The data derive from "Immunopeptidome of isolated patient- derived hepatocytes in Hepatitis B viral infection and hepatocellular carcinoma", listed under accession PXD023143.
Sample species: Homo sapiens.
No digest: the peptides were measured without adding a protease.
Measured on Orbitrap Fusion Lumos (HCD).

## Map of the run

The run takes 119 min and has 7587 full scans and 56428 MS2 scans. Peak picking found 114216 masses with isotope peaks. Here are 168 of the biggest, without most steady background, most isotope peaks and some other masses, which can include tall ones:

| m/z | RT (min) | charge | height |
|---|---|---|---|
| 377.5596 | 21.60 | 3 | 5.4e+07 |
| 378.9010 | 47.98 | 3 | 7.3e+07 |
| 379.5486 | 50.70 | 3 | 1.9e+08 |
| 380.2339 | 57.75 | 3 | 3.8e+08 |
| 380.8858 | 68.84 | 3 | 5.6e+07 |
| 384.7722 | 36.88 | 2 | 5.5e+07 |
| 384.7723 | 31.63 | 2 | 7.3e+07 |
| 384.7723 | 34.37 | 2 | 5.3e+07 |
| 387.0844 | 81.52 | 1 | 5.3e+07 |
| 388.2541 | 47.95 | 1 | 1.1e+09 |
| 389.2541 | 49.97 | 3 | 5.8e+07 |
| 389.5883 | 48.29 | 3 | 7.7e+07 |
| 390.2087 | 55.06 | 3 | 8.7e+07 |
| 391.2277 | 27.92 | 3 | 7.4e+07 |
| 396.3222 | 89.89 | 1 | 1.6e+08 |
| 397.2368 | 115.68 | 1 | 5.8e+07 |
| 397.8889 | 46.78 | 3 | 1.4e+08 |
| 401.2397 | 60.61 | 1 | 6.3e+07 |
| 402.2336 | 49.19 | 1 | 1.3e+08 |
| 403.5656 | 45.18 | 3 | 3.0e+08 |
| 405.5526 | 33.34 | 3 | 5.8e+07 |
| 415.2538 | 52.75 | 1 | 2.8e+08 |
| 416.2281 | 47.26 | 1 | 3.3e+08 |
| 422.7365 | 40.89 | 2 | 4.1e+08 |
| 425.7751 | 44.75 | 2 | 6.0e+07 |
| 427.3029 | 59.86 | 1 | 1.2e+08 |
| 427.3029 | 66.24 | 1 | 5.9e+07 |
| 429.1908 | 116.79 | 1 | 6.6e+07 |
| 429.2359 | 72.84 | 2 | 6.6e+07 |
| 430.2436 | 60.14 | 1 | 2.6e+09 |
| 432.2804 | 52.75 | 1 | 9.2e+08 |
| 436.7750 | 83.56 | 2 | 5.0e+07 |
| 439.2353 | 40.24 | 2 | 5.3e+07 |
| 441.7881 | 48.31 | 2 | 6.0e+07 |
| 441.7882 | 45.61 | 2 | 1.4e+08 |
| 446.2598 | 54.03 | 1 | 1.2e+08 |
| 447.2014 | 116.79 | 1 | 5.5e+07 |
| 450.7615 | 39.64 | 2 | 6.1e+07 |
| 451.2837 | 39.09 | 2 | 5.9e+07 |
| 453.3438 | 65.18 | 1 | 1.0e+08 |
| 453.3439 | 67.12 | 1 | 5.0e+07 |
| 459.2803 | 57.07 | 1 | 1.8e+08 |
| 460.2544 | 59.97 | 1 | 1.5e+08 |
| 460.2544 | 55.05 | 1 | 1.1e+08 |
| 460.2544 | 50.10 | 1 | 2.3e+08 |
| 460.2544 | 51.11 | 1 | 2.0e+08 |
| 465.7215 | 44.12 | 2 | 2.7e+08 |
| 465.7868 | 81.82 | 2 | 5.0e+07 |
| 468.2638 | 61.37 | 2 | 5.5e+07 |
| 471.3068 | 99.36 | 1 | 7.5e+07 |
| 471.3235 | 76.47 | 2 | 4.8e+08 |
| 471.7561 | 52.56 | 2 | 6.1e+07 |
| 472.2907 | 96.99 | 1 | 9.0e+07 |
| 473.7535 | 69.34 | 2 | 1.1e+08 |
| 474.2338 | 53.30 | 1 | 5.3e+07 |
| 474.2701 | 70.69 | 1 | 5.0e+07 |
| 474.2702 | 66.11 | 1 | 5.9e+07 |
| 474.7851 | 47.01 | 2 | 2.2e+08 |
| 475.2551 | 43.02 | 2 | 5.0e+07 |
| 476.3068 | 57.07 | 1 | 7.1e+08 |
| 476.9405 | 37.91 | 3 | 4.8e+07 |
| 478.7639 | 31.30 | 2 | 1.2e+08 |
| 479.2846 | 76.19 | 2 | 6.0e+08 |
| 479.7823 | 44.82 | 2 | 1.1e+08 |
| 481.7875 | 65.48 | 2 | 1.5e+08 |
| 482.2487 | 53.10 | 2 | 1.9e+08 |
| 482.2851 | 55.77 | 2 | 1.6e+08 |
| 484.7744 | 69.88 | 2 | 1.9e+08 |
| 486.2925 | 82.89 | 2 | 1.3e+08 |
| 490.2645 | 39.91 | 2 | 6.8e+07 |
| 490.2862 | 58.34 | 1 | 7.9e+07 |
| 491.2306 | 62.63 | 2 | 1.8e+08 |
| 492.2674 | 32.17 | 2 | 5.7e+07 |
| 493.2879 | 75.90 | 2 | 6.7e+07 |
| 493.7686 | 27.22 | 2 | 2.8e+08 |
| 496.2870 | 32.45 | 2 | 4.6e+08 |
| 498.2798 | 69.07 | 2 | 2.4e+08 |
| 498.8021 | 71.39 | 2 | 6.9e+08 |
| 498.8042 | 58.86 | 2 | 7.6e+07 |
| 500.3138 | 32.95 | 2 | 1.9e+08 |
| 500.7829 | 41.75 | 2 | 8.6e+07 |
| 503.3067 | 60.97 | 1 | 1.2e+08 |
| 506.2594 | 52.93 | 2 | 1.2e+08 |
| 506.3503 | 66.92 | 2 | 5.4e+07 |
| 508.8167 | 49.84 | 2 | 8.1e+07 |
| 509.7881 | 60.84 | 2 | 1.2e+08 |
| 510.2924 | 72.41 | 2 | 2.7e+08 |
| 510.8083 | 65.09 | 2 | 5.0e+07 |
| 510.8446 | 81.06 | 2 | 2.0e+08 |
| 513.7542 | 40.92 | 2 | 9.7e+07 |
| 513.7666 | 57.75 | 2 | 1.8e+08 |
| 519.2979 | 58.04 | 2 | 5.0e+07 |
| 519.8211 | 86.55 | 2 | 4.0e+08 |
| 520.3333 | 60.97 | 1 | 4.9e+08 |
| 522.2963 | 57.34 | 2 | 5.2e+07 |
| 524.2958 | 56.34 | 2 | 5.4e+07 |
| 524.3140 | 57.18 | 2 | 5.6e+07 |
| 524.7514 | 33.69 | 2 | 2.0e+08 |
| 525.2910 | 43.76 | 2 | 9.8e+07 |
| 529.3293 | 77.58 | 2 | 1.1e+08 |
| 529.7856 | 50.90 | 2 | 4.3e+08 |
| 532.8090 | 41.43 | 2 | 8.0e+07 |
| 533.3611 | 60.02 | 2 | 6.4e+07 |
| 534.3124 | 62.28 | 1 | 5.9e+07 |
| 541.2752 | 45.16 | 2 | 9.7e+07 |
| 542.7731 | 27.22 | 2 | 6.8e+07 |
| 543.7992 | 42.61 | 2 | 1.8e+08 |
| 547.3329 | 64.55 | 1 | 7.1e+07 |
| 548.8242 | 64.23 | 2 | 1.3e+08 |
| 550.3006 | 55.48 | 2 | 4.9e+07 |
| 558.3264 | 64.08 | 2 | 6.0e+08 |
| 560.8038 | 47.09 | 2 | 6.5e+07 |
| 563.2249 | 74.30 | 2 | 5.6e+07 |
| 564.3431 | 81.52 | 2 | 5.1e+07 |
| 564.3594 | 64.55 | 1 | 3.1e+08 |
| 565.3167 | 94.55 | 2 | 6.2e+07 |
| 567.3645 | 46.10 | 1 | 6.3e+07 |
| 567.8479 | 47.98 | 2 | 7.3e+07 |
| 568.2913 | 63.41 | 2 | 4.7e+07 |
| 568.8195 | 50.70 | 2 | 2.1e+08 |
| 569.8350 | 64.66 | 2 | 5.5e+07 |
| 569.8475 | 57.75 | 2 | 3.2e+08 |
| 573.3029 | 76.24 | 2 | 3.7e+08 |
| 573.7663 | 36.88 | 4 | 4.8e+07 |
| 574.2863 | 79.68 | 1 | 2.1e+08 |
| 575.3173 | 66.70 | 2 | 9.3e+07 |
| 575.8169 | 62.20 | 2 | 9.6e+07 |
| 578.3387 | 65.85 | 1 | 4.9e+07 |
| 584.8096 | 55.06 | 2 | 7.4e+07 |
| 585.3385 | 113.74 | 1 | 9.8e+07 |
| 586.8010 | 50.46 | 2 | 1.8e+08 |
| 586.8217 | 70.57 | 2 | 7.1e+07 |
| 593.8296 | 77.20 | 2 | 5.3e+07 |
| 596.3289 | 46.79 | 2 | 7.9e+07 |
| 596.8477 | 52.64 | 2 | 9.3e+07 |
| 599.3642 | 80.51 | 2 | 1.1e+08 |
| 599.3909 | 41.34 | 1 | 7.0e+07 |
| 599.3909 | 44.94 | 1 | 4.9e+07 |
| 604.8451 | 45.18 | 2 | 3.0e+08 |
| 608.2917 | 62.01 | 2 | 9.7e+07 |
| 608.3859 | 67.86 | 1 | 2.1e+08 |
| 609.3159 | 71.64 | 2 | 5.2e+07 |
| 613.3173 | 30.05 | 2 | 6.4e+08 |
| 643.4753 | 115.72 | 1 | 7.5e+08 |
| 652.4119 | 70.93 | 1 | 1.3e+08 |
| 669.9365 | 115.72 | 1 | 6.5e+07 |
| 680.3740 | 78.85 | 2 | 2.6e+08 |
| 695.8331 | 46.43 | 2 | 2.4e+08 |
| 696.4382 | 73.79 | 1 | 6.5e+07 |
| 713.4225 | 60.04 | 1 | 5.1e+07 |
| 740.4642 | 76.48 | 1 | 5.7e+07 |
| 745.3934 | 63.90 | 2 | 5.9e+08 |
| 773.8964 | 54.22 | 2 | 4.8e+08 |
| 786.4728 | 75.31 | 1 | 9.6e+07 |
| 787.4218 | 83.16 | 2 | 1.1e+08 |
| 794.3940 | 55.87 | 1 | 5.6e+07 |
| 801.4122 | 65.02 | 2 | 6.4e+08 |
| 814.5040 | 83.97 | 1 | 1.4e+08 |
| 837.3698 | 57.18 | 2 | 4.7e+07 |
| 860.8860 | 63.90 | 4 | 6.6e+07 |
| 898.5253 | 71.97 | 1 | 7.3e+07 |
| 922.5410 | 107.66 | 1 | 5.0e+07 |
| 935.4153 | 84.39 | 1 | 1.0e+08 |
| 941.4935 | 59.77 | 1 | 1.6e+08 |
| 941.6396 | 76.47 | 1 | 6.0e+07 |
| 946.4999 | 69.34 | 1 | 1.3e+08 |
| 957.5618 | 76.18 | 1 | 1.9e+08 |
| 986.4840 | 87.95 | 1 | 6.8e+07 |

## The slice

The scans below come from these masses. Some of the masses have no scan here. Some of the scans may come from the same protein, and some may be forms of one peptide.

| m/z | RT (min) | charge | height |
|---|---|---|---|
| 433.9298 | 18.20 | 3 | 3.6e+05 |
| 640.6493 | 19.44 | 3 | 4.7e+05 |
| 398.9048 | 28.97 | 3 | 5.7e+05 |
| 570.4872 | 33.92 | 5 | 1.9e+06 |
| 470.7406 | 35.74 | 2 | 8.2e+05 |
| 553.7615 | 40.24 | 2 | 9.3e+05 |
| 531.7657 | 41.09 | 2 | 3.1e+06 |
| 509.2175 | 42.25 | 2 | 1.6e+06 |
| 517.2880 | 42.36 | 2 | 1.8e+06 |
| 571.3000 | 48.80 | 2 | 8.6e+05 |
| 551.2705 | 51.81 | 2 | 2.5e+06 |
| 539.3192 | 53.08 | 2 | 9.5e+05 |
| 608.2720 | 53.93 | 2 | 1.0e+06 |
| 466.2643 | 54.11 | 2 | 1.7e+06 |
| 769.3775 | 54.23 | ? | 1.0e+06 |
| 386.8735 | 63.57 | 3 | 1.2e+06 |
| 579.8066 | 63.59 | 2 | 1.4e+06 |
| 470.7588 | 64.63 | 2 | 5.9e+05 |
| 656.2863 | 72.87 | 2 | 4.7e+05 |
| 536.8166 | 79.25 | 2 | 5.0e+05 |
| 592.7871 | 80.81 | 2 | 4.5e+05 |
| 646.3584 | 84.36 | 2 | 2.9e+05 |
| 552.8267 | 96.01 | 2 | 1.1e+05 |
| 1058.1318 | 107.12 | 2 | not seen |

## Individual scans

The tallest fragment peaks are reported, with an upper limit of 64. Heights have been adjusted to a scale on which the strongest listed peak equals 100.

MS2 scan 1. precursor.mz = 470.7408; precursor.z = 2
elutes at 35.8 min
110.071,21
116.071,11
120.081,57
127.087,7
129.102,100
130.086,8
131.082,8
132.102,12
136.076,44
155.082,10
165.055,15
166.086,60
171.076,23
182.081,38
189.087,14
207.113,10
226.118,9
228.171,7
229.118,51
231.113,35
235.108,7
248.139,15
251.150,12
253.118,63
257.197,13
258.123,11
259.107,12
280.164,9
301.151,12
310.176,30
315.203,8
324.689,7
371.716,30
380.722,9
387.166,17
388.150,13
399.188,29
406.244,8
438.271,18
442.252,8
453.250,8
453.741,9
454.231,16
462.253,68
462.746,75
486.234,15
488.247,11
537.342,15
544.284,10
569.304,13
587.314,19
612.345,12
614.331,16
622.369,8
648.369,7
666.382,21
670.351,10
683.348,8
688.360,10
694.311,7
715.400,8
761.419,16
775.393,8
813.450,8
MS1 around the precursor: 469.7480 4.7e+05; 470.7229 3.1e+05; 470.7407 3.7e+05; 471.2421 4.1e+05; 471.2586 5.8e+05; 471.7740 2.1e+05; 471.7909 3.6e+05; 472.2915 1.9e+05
Fragment ions: 166.086 (y1) | 253.118 (y2) | 488.247 (b4) | 587.314 (b5) | 688.360 (b6) | 775.393 (b7) | 235.108 (y2-H2O) | 569.304 (b5-H2O) | 670.351 (b6-H2O) | 120.081 (imm(F))
Interpretation: RTETVTSF
Estimated probability: 70%
Lower-ranked matches: something unlisted - 30%

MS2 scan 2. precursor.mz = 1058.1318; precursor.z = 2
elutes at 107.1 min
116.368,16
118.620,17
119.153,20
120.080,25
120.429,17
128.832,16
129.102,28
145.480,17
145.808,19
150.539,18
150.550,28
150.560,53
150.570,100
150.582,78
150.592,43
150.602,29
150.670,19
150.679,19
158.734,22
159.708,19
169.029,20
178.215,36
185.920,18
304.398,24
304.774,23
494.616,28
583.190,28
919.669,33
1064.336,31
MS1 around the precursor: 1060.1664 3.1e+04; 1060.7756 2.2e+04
Fragment ions: none
Interpretation: no peptide assigned

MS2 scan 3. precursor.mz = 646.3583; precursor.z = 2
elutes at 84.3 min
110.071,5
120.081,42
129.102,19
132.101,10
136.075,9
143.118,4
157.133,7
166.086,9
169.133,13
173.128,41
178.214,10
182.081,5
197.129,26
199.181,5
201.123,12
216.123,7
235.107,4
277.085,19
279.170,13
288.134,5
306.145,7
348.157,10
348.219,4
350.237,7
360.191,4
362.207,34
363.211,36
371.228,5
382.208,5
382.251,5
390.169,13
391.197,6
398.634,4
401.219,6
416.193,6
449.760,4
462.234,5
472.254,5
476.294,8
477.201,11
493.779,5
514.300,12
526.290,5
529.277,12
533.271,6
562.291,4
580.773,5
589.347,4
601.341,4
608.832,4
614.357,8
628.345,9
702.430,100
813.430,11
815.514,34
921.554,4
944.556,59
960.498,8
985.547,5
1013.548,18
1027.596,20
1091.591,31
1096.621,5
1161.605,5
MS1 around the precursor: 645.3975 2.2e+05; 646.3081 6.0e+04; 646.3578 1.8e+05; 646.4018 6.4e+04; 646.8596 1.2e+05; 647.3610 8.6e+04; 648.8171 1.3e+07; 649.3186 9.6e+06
Fragment ions: 132.101 (y1) | 279.170 (y2) | 702.430 (y6) | 815.514 (y7) | 944.556 (y8) | 1091.591 (y9) | 201.123 (b2) | 348.157 (b3) | 477.201 (b4) | 1013.548 (b9) | 1027.596 (y9-CH4SO) | 526.290 (b5-CH4SO) | 1096.621 (b10-CH4SO) | 173.128 (a2) | 985.547 (a9) | 614.357 (p-CH4SO++) | 277.085 (internal M(+15.99)E) | 390.169 (internal LM(+15.99)E) | 120.081 (imm(F))
Interpretation: SLM(+15.99)ELPRGLFL
Estimated probability: 99%

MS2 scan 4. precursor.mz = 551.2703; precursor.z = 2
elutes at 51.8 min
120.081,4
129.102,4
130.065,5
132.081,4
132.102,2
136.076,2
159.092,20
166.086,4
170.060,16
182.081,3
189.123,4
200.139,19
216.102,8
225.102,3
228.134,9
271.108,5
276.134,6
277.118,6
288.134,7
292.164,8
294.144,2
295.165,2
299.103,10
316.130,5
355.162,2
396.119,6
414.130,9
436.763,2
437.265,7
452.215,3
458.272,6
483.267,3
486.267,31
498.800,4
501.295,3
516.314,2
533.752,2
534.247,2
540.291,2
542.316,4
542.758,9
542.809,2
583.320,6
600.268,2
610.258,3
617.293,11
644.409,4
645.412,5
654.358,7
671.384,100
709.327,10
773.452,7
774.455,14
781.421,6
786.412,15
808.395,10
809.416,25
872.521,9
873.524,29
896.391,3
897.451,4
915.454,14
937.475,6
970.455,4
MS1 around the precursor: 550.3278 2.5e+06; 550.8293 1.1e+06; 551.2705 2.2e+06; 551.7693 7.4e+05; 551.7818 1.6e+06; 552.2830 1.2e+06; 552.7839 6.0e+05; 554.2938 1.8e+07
Fragment ions: 132.102 (y1) | 189.123 (y2) | 671.384 (y6) | 786.412 (y7) | 915.454 (y8) | 316.130 (b2) | 654.358 (y6-NH3) | 897.451 (y8-H2O) | 896.391 (b7-NH3) | 288.134 (a2) | 542.758 (p-NH3++) | 483.267 (internal PRTQ) | 540.291 (internal PRTQG) | 159.092 (imm(W))
Interpretation: WEDPRTQGL
Estimated probability: 99%
Looks chimeric with: RESLPPEQF, 2+, precursor 551.78. Ions: 166.086 (y1) | 294.144 (y2) | 486.267 (b4) | 583.320 (b5) | 617.293 (y5) | 809.416 (b7) | 937.475 (b8)

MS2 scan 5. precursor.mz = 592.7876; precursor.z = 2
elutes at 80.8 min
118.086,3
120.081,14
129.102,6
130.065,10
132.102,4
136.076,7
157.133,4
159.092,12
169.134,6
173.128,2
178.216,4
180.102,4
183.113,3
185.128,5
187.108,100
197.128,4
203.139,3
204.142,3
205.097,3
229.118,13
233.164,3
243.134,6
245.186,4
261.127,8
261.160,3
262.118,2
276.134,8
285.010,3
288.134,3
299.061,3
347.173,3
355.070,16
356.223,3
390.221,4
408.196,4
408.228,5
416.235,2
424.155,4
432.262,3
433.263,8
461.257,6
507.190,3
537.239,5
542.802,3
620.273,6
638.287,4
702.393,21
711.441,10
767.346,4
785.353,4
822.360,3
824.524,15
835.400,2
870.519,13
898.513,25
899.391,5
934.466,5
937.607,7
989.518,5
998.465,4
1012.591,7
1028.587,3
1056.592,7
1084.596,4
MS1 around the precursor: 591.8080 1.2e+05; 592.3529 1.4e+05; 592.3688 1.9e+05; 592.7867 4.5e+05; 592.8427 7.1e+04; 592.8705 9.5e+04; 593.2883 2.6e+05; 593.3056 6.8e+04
Fragment ions: 187.108 (y2) | 261.127 (b2) | 408.196 (b3) | 537.239 (b4) | 638.287 (b5) | 785.353 (b6) | 899.391 (b7) | 998.465 (b8) | 197.128 (b2-CH4SO) | 620.273 (b5-H2O) | 767.346 (b6-H2O) | 835.400 (b7-CH4SO) | 934.466 (b8-CH4SO) | 424.155 (internal M(+15.99)FE) | 120.081 (imm(F))
Interpretation: IM(+15.99)FETFNVPA
Estimated probability: 99%

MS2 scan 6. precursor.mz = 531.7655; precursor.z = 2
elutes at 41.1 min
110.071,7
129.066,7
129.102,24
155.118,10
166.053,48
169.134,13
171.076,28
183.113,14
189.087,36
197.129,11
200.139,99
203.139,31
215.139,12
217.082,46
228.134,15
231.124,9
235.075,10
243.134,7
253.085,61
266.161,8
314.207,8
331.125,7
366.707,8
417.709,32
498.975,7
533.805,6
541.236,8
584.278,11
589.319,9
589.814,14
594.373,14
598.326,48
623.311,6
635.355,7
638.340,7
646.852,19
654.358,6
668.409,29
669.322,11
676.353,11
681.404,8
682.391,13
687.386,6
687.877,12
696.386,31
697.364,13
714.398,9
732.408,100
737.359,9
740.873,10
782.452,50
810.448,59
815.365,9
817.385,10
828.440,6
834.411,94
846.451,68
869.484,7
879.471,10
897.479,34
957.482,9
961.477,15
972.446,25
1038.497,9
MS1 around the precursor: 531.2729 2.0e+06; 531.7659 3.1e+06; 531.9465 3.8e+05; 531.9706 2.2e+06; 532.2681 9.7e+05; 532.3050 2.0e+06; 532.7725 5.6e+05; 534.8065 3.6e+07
Fragment ions: 166.053 (y1) | 253.085 (y2) | 635.355 (y5) | 732.408 (y6) | 366.707 (y6++) | 846.451 (y7) | 961.477 (y8) | 217.082 (b2) | 331.125 (b3) | 584.278 (b5) | 697.364 (b6) | 810.448 (b7) | 897.479 (b8) | 235.075 (y2-H2O) | 668.409 (y6-CH4SO) | 714.398 (y6-H2O) | 828.440 (y7-H2O) | 879.471 (b8-H2O) | 189.087 (a2) | 782.452 (a7) | 869.484 (a8) | 314.207 (internal LLS)
Interpretation: TDNPRLLSM(+15.99)
Estimated probability: 99%

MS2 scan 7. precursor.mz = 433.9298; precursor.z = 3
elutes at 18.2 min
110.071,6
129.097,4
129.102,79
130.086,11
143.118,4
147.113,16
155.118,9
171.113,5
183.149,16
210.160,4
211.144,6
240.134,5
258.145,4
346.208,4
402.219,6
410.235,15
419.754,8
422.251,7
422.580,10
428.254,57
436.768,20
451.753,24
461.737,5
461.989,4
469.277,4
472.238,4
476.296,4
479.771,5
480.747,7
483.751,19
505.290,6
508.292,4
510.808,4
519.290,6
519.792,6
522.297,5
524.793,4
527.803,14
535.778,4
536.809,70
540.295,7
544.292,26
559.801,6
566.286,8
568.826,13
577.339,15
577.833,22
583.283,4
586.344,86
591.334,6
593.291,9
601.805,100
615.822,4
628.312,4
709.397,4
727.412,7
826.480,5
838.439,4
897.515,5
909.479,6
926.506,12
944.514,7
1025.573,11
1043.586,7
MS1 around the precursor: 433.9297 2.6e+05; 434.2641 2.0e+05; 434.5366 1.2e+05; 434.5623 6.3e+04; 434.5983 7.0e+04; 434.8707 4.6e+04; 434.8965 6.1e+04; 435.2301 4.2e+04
Fragment ions: 147.113 (y1) | 346.208 (y3) | 436.768 (y7++) | 536.809 (y9++) | 586.344 (y10++) | 428.254 (b4) | 577.339 (b10++) | 129.102 (y1-H2O) | 130.086 (y1-NH3) | 258.145 (y2-NH3) | 527.803 (y9-H2O++) | 577.833 (y10-NH3++) | 210.160 (b2-H2O) | 211.144 (b2-NH3) | 410.235 (b4-H2O) | 469.277 (b8-NH3++) | 568.826 (b10-NH3++) | 143.118 (internal VA-CO) | 171.113 (internal VA)
Interpretation: KVAEIRKEAQK
Estimated probability: 99%

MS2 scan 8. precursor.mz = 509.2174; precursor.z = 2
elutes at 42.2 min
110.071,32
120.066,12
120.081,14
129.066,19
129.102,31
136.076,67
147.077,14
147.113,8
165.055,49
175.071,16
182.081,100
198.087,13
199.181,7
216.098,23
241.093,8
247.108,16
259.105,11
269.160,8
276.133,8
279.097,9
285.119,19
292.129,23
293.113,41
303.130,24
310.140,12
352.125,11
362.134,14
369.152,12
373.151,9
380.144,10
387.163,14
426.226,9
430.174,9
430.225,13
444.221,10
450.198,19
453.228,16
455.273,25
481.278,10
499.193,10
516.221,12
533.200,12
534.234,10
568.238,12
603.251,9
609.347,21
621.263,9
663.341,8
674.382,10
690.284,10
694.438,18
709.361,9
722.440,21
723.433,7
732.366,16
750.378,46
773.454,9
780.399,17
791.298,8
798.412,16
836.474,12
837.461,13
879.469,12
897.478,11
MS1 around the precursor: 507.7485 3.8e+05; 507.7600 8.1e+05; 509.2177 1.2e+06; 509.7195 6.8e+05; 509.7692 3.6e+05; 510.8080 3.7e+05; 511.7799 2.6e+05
Fragment ions: 182.081 (y1) | 310.140 (y2) | 568.238 (y6) | 175.071 (b2) | 303.130 (b3) | 450.198 (b4) | 621.263 (b7) | 292.129 (y2-H2O) | 293.113 (y2-NH3) | 380.144 (y3-NH3) | 285.119 (b3-H2O) | 603.251 (b7-H2O) | 690.284 (b8-H2O) | 147.077 (a2) | 259.105 (internal GGGS) | 120.081 (imm(F)) | 136.076 (imm(Y))
Interpretation: SSQFGGGSQY
Estimated probability: 99%

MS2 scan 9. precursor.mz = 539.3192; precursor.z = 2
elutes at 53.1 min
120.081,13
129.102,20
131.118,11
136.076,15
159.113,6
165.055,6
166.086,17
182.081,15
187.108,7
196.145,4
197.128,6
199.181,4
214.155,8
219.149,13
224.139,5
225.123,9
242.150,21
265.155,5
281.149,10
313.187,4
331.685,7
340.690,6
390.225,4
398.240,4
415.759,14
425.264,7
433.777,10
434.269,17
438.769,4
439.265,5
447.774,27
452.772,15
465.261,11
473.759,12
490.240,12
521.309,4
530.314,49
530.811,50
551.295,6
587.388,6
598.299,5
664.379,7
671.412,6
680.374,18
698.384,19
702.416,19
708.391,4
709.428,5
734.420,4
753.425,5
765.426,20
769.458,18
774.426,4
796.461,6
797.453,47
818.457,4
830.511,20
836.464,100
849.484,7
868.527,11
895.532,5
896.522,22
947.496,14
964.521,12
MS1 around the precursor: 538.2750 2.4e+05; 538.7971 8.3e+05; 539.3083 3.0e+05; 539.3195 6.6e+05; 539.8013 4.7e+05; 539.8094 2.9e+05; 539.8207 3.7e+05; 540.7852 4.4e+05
Fragment ions: 166.086 (y1) | 265.155 (y2) | 708.391 (y6) | 242.150 (b2) | 224.139 (b2-H2O) | 225.123 (b2-NH3) | 709.428 (b6-NH3) | 796.461 (b7-NH3) | 398.240 (b7-H2O++) | 895.532 (b8-NH3) | 447.774 (b8-H2O++) | 214.155 (a2) | 530.314 (p-H2O++) | 530.811 (p-NH3++) | 120.081 (imm(F))
Interpretation: QLKDKISVF
Estimated probability: 99%

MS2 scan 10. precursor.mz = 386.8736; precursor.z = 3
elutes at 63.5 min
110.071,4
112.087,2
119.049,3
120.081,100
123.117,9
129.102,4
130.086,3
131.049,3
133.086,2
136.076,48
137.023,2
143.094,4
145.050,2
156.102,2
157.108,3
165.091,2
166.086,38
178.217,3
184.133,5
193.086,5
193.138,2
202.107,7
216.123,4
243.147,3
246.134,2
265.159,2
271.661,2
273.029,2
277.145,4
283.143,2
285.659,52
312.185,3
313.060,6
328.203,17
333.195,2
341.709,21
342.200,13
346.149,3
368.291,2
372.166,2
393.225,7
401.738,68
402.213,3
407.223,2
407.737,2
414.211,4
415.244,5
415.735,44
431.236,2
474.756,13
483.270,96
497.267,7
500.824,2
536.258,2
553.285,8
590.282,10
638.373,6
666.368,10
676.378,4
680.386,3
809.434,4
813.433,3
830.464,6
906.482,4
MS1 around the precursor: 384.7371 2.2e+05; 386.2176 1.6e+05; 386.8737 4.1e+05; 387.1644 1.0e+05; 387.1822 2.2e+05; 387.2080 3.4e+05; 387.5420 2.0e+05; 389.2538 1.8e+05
Fragment ions: 166.086 (y1) | 414.211 (b4) | 285.659 (b5++) | 342.200 (b6++) | 830.464 (b7) | 415.735 (b7++) | 497.267 (b8++) | 553.285 (b5-NH3) | 277.145 (b5-NH3++) | 666.368 (b6-NH3) | 333.195 (b6-H2O++) | 813.433 (b7-NH3) | 407.223 (b7-NH3++) | 112.087 (imm(R-NH3)) | 120.081 (imm(F)) | 136.076 (imm(Y))
Interpretation: REAGRIFYF
Estimated probability: 99%

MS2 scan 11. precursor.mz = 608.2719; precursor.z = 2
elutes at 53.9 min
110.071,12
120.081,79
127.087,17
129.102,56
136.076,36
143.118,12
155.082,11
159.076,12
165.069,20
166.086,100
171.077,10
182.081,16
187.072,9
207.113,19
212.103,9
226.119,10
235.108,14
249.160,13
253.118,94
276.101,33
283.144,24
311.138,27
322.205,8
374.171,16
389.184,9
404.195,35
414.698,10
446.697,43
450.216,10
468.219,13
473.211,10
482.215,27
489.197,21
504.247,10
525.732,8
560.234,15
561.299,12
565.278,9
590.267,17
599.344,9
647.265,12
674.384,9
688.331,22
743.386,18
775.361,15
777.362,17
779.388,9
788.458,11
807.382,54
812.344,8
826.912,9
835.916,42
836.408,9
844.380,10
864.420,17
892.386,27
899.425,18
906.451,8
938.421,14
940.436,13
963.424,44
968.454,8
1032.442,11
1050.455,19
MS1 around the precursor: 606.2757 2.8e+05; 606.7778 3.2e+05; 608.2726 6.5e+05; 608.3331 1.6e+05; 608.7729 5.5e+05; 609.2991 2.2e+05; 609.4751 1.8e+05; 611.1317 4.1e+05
Fragment ions: 166.086 (y1) | 253.118 (y2) | 812.344 (y7) | 940.436 (y8) | 276.101 (b2) | 404.195 (b3) | 777.362 (b6) | 389.184 (b6++) | 892.386 (b7) | 446.697 (b7++) | 963.424 (b8) | 482.215 (b8++) | 1050.455 (b9) | 525.732 (b9++) | 235.108 (y2-H2O) | 212.103 (b2-CH4SO) | 899.425 (b8-CH4SO) | 473.211 (b8-H2O++) | 1032.442 (b9-H2O) | 159.076 (internal AS) | 187.072 (internal DA) | 374.171 (internal PFE) | 489.197 (internal PFED) | 560.234 (internal PFEDA) | 647.265 (internal PFEDAS) | 120.081 (imm(F))
Interpretation: M(+15.99)QKPFEDASF
Estimated probability: 99%

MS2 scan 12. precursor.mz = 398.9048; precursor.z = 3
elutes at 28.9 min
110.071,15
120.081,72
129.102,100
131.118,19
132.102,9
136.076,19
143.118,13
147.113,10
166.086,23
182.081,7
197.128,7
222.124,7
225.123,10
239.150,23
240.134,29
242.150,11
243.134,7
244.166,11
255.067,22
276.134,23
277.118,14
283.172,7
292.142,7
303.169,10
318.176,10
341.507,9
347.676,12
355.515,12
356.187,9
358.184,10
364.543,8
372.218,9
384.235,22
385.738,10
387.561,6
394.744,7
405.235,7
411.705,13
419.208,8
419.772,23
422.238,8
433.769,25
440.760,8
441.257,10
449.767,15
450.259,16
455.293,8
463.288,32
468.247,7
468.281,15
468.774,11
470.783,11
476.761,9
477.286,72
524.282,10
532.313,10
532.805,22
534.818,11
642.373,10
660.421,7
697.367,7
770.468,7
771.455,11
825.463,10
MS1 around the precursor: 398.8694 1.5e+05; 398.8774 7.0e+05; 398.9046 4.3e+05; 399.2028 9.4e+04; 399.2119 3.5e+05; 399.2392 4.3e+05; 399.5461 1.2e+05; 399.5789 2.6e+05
Fragment ions: 166.086 (y1) | 422.238 (y3) | 697.367 (y5) | 825.463 (y6) | 477.286 (y7++) | 242.150 (b2) | 276.134 (y2-H2O) | 277.118 (y2-NH3) | 225.123 (b2-NH3) | 120.081 (imm(F))
Interpretation: LQKKFQKQF
Estimated probability: 99%

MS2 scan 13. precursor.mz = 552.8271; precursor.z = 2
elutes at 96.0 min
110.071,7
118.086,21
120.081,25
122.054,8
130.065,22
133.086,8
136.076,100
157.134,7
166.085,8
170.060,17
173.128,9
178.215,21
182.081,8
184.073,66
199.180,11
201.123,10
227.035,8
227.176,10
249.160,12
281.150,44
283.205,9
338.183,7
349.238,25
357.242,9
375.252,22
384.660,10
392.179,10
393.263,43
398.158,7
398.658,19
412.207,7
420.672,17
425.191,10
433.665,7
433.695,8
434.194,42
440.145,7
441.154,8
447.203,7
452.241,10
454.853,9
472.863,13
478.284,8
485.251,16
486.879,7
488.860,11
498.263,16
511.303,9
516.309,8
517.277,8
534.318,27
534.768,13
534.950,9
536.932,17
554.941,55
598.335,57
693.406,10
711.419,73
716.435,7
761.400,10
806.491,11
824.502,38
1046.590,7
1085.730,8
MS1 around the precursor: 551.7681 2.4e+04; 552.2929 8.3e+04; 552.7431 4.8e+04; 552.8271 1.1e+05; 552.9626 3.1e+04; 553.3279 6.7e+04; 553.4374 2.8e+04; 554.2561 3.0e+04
Fragment ions: 118.086 (y1) | 281.150 (y2) | 201.123 (b2) | 338.183 (b3) | 485.251 (b4) | 598.335 (b5) | 711.419 (b6) | 824.502 (b7) | 693.406 (b6-H2O) | 806.491 (b7-H2O) | 173.128 (a2) | 511.303 (internal LHFL) | 110.071 (imm(H)) | 120.081 (imm(F)) | 136.076 (imm(Y))
Interpretation: SLHFLILYV
Estimated probability: 99%

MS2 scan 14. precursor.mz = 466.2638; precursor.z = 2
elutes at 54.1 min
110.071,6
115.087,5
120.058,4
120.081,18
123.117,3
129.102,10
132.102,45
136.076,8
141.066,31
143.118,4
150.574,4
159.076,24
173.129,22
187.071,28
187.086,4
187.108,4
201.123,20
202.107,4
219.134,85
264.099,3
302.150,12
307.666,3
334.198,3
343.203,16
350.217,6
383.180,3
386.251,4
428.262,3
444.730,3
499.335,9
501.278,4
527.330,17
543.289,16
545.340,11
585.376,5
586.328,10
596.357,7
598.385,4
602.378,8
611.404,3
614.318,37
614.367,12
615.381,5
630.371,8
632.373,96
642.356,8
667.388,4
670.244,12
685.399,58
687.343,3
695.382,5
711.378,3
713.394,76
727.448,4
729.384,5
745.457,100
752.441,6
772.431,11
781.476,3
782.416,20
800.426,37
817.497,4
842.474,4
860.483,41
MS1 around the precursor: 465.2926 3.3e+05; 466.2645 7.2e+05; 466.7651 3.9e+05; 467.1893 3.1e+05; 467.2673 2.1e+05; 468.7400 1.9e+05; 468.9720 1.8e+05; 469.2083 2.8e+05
Fragment ions: 132.102 (y1) | 219.134 (y2) | 545.340 (y5) | 632.373 (y6) | 745.457 (y7) | 860.483 (y8) | 187.071 (b2) | 543.289 (b5) | 307.666 (b6++) | 713.394 (b7) | 800.426 (b8) | 201.123 (y2-H2O) | 527.330 (y5-H2O) | 614.367 (y6-H2O) | 727.448 (y7-H2O) | 842.474 (y8-H2O) | 695.382 (b7-H2O) | 782.416 (b8-H2O) | 159.076 (a2) | 685.399 (a7) | 772.431 (a8) | 187.108 (internal VS) | 428.262 (internal LSRA)
Interpretation: ADLSRAVSL
Estimated probability: 99%

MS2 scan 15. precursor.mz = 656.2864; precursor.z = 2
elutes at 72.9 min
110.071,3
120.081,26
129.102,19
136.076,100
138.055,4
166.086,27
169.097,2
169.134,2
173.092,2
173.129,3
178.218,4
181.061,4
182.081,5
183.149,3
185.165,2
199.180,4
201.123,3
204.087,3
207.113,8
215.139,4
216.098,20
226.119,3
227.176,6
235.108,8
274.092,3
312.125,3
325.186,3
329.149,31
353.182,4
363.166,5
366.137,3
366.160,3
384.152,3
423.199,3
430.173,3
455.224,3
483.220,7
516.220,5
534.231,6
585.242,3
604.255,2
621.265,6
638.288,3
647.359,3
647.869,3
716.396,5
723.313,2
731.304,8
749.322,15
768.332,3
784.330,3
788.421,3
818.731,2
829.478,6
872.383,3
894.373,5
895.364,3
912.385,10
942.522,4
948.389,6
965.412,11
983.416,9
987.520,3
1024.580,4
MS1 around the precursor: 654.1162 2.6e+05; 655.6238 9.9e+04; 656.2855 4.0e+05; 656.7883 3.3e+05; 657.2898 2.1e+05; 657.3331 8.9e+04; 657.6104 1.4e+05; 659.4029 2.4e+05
Fragment ions: 166.086 (y1) | 329.149 (y2) | 216.098 (b2) | 363.166 (b3) | 534.231 (b6) | 621.265 (b7) | 749.322 (b8) | 912.385 (b9) | 983.416 (b10) | 516.220 (b6-H2O) | 731.304 (b8-H2O) | 894.373 (b9-H2O) | 895.364 (b9-NH3) | 965.412 (b10-H2O) | 207.113 (internal YA-CO) | 235.108 (internal YA) | 120.081 (imm(F)) | 136.076 (imm(Y))
Interpretation: SQFGGGSQYAYF
Estimated probability: 99%

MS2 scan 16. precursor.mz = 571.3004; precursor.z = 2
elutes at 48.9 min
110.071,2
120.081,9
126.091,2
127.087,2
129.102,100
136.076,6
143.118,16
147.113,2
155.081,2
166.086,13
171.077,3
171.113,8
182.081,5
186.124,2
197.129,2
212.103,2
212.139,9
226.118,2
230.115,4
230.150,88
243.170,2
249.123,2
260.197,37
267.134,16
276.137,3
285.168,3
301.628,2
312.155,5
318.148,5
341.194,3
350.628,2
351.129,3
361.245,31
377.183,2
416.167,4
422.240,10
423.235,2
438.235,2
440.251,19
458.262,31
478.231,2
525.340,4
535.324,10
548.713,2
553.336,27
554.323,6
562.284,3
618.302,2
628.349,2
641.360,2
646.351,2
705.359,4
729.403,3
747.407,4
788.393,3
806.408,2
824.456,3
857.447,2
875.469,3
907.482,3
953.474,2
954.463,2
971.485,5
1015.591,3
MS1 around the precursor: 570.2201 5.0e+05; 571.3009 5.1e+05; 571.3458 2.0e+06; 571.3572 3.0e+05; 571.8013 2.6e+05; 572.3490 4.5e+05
Fragment ions: 166.086 (y1) | 267.134 (y2) | 824.456 (y7) | 971.485 (y8) | 171.113 (b2) | 318.148 (b3) | 646.351 (b6) | 747.407 (b7) | 875.469 (b8) | 438.235 (b8++) | 249.123 (y2-H2O) | 377.183 (y3-H2O) | 478.231 (y4-H2O) | 953.474 (y8-H2O) | 954.463 (y8-NH3) | 628.349 (b6-H2O) | 729.403 (b7-H2O) | 857.447 (b8-H2O) | 143.118 (a2) | 120.081 (imm(F))
Interpretation: AVM(+15.99)KSLTQTF
Estimated probability: 99%

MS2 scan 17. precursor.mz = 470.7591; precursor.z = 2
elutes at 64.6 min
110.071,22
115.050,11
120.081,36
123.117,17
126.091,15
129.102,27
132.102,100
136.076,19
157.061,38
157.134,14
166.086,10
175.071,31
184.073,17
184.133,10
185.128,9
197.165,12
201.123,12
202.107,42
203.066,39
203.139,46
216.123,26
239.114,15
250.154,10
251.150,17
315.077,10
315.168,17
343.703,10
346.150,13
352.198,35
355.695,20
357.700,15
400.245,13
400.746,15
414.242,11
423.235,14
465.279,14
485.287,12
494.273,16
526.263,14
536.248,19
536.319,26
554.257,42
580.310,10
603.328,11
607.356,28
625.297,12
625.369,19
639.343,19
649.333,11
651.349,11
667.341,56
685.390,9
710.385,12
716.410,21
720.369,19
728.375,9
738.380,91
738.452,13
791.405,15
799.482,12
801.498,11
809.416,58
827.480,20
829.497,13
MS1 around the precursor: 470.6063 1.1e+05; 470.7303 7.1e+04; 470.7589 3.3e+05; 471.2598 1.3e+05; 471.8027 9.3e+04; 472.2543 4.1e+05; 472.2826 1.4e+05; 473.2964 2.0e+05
Fragment ions: 132.102 (y1) | 203.139 (y2) | 625.369 (y6) | 738.452 (y7) | 203.066 (b2) | 554.257 (b5) | 667.341 (b6) | 738.380 (b7) | 809.416 (b8) | 185.128 (y2-H2O) | 607.356 (y6-H2O) | 536.248 (b5-H2O) | 649.333 (b6-H2O) | 720.369 (b7-H2O) | 791.405 (b8-H2O) | 175.071 (a2) | 526.263 (a5) | 639.343 (a6) | 710.385 (a7) | 239.114 (internal TH) | 251.150 (internal HL) | 352.198 (internal LTH) | 423.235 (internal THLA) | 465.279 (internal LTHL) | 110.071 (imm(H))
Interpretation: SDLTHLAAL
Estimated probability: 99%

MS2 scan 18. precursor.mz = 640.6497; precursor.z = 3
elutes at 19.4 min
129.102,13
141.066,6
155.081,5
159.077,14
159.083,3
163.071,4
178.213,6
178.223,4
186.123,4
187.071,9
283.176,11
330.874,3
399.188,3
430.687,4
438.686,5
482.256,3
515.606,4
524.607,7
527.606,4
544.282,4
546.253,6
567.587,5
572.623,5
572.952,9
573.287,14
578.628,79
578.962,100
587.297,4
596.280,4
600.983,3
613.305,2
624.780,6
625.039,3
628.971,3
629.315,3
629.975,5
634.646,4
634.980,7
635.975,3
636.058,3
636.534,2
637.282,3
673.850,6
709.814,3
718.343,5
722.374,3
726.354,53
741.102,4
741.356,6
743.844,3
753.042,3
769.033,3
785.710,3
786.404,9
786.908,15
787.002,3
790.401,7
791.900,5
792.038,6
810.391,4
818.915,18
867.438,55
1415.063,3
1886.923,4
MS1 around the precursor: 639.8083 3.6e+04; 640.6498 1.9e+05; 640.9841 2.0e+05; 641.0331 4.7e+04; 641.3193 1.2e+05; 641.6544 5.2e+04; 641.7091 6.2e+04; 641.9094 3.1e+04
Fragment ions: none
Interpretation: no reliable match

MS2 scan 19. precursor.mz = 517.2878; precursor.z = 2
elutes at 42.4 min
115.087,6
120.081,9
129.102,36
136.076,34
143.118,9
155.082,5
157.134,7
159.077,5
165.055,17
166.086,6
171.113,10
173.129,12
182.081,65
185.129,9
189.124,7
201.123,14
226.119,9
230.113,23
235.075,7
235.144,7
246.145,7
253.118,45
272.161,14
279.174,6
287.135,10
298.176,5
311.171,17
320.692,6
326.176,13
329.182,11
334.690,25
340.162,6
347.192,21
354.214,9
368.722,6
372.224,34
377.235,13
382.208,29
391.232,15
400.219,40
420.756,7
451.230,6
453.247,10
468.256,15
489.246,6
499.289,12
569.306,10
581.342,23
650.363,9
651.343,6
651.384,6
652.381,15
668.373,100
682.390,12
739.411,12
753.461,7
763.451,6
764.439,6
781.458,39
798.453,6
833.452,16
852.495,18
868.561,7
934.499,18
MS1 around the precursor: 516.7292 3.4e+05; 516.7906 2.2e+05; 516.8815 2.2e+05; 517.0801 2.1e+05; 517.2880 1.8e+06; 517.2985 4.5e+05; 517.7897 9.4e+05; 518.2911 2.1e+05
Fragment ions: 182.081 (y1) | 253.118 (y2) | 833.452 (y8) | 934.499 (y9) | 201.123 (b2) | 668.373 (b7) | 334.690 (b7++) | 781.458 (b8) | 391.232 (b8++) | 852.495 (b9) | 650.363 (b7-H2O) | 651.343 (b7-NH3) | 326.176 (b7-NH3++) | 763.451 (b8-H2O) | 173.129 (a2) | 753.461 (a8) | 155.082 (internal GP) | 157.134 (internal IA-CO) | 185.129 (internal IA) | 226.119 (internal PQ) | 340.162 (internal GGPQ) | 136.076 (imm(Y))
Interpretation: VTKGGPQIAY
Estimated probability: 99%

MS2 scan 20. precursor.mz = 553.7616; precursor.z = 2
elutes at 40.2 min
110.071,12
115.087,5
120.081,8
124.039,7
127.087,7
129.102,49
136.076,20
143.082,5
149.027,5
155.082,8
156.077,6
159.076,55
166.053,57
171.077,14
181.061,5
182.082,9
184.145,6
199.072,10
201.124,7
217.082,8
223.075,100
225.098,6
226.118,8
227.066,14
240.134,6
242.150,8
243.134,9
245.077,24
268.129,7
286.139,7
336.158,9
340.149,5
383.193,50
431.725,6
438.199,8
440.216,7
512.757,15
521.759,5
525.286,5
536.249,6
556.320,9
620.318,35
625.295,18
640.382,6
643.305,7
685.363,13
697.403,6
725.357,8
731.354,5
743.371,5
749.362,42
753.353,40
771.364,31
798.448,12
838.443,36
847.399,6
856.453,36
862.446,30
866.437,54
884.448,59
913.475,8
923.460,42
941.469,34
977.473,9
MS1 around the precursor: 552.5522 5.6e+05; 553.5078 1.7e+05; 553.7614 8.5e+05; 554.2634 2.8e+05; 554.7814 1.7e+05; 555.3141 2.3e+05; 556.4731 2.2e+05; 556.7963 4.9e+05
Fragment ions: 166.053 (y1) | 223.075 (y2) | 336.158 (y3) | 620.318 (y5) | 749.362 (y6) | 862.446 (y7) | 431.725 (y7++) | 977.473 (y8) | 245.077 (b2) | 643.305 (b5) | 771.364 (b6) | 884.448 (b7) | 941.469 (b8) | 159.076 (y2-CH4SO) | 556.320 (y5-CH4SO) | 685.363 (y6-CH4SO) | 731.354 (y6-H2O) | 798.448 (y7-CH4SO) | 227.066 (b2-H2O) | 340.149 (b3-H2O) | 625.295 (b5-H2O) | 753.353 (b6-H2O) | 866.437 (b7-H2O) | 923.460 (b8-H2O) | 217.082 (a2) | 743.371 (a6) | 856.453 (a7) | 913.475 (a8) | 521.759 (p-CH4SO++) | 242.150 (internal QI) | 243.134 (internal LE)
Interpretation: EDLERQIGM(+15.99)
Estimated probability: 99%

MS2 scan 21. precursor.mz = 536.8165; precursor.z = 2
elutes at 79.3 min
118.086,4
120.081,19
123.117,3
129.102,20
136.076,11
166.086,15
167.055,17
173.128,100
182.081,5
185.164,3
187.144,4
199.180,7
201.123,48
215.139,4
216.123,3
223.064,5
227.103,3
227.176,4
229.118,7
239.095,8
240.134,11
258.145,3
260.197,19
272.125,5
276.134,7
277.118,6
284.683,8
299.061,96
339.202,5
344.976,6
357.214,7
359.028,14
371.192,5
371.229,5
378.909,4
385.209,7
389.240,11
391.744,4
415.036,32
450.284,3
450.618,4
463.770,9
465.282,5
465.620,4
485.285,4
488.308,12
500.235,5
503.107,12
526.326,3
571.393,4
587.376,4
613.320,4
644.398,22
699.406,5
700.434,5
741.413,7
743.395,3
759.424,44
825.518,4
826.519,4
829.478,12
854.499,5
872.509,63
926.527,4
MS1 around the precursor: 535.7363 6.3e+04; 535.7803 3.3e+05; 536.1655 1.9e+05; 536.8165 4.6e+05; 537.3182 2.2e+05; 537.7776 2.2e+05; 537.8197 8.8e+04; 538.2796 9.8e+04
Fragment ions: 260.197 (y2) | 389.240 (y3) | 488.308 (y4) | 587.376 (y5) | 644.398 (y6) | 759.424 (y7) | 872.509 (y8) | 201.123 (b2) | 371.229 (y3-H2O) | 741.413 (y7-H2O) | 854.499 (y8-H2O) | 173.128 (a2) | 199.180 (internal LL-CO) | 227.176 (internal LL) | 229.118 (internal LD) | 240.134 (internal EK-H2O) | 258.145 (internal EK) | 272.125 (internal DGV) | 339.202 (internal VEK-H2O) | 357.214 (internal VEK) | 371.192 (internal DGVV) | 385.209 (internal LDGV)
Interpretation: SLLDGVVEKL
Estimated probability: 99%

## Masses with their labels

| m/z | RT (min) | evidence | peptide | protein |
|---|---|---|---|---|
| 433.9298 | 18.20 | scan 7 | KVAEIRKEAQK | SUGP1 |
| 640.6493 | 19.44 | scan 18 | unknown | - |
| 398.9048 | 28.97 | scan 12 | LQKKFQKQF | EIF3D |
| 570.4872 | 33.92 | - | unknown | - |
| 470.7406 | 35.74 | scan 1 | RTETVTSF (uncertain) | - |
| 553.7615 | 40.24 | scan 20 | EDLERQIGM(+15.99) | CSAD |
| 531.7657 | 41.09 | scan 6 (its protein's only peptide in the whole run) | TDNPRLLSM(+15.99) | REL (rests on one peptide) |
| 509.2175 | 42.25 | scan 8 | SSQFGGGSQY | EIF3D |
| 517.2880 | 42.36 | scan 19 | VTKGGPQIAY | WWP1 |
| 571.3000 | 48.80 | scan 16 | AVM(+15.99)KSLTQTF | DNTTIP2 |
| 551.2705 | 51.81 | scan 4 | WEDPRTQGL | WWP1 |
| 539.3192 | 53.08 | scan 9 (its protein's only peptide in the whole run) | QLKDKISVF | ROGDI (rests on one peptide) |
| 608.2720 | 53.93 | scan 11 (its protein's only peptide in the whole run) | M(+15.99)QKPFEDASF | PIN1 (rests on one peptide) |
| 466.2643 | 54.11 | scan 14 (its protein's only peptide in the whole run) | ADLSRAVSL | TENT2 (rests on one peptide) |
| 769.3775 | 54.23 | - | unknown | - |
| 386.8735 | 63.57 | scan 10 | REAGRIFYF | H6PD |
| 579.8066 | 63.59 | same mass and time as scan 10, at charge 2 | REAGRIFYF | H6PD |
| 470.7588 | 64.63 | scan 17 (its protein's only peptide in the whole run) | SDLTHLAAL | TIGD5 (rests on one peptide) |
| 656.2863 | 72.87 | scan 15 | SQFGGGSQYAYF | EIF3D |
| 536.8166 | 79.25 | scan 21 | SLLDGVVEKL | MAEA |
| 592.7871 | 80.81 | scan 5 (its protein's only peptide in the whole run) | IM(+15.99)FETFNVPA | ACTC1 (or a close relative) (rests on one peptide) |
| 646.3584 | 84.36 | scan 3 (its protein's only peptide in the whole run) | SLM(+15.99)ELPRGLFL | LRRC55 (rests on one peptide) |
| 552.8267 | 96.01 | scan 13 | SLHFLILYV | ATP2A1 (or a close relative) |
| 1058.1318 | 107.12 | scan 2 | unknown | - |

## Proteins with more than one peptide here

- Scans 4 and 19: 2 peptides of NEDD4-like E3 ubiquitin-protein ligase WWP1 (WWP1, Q9H0M0). These scans cover residues 484-492 and 534-543 of its 922 residues.
- Scans 8, 12 and 15: 3 peptides of Eukaryotic translation initiation factor 3 subunit D (EIF3D, O15371). These scans cover residues 60-72 and 136-144 of its 548 residues.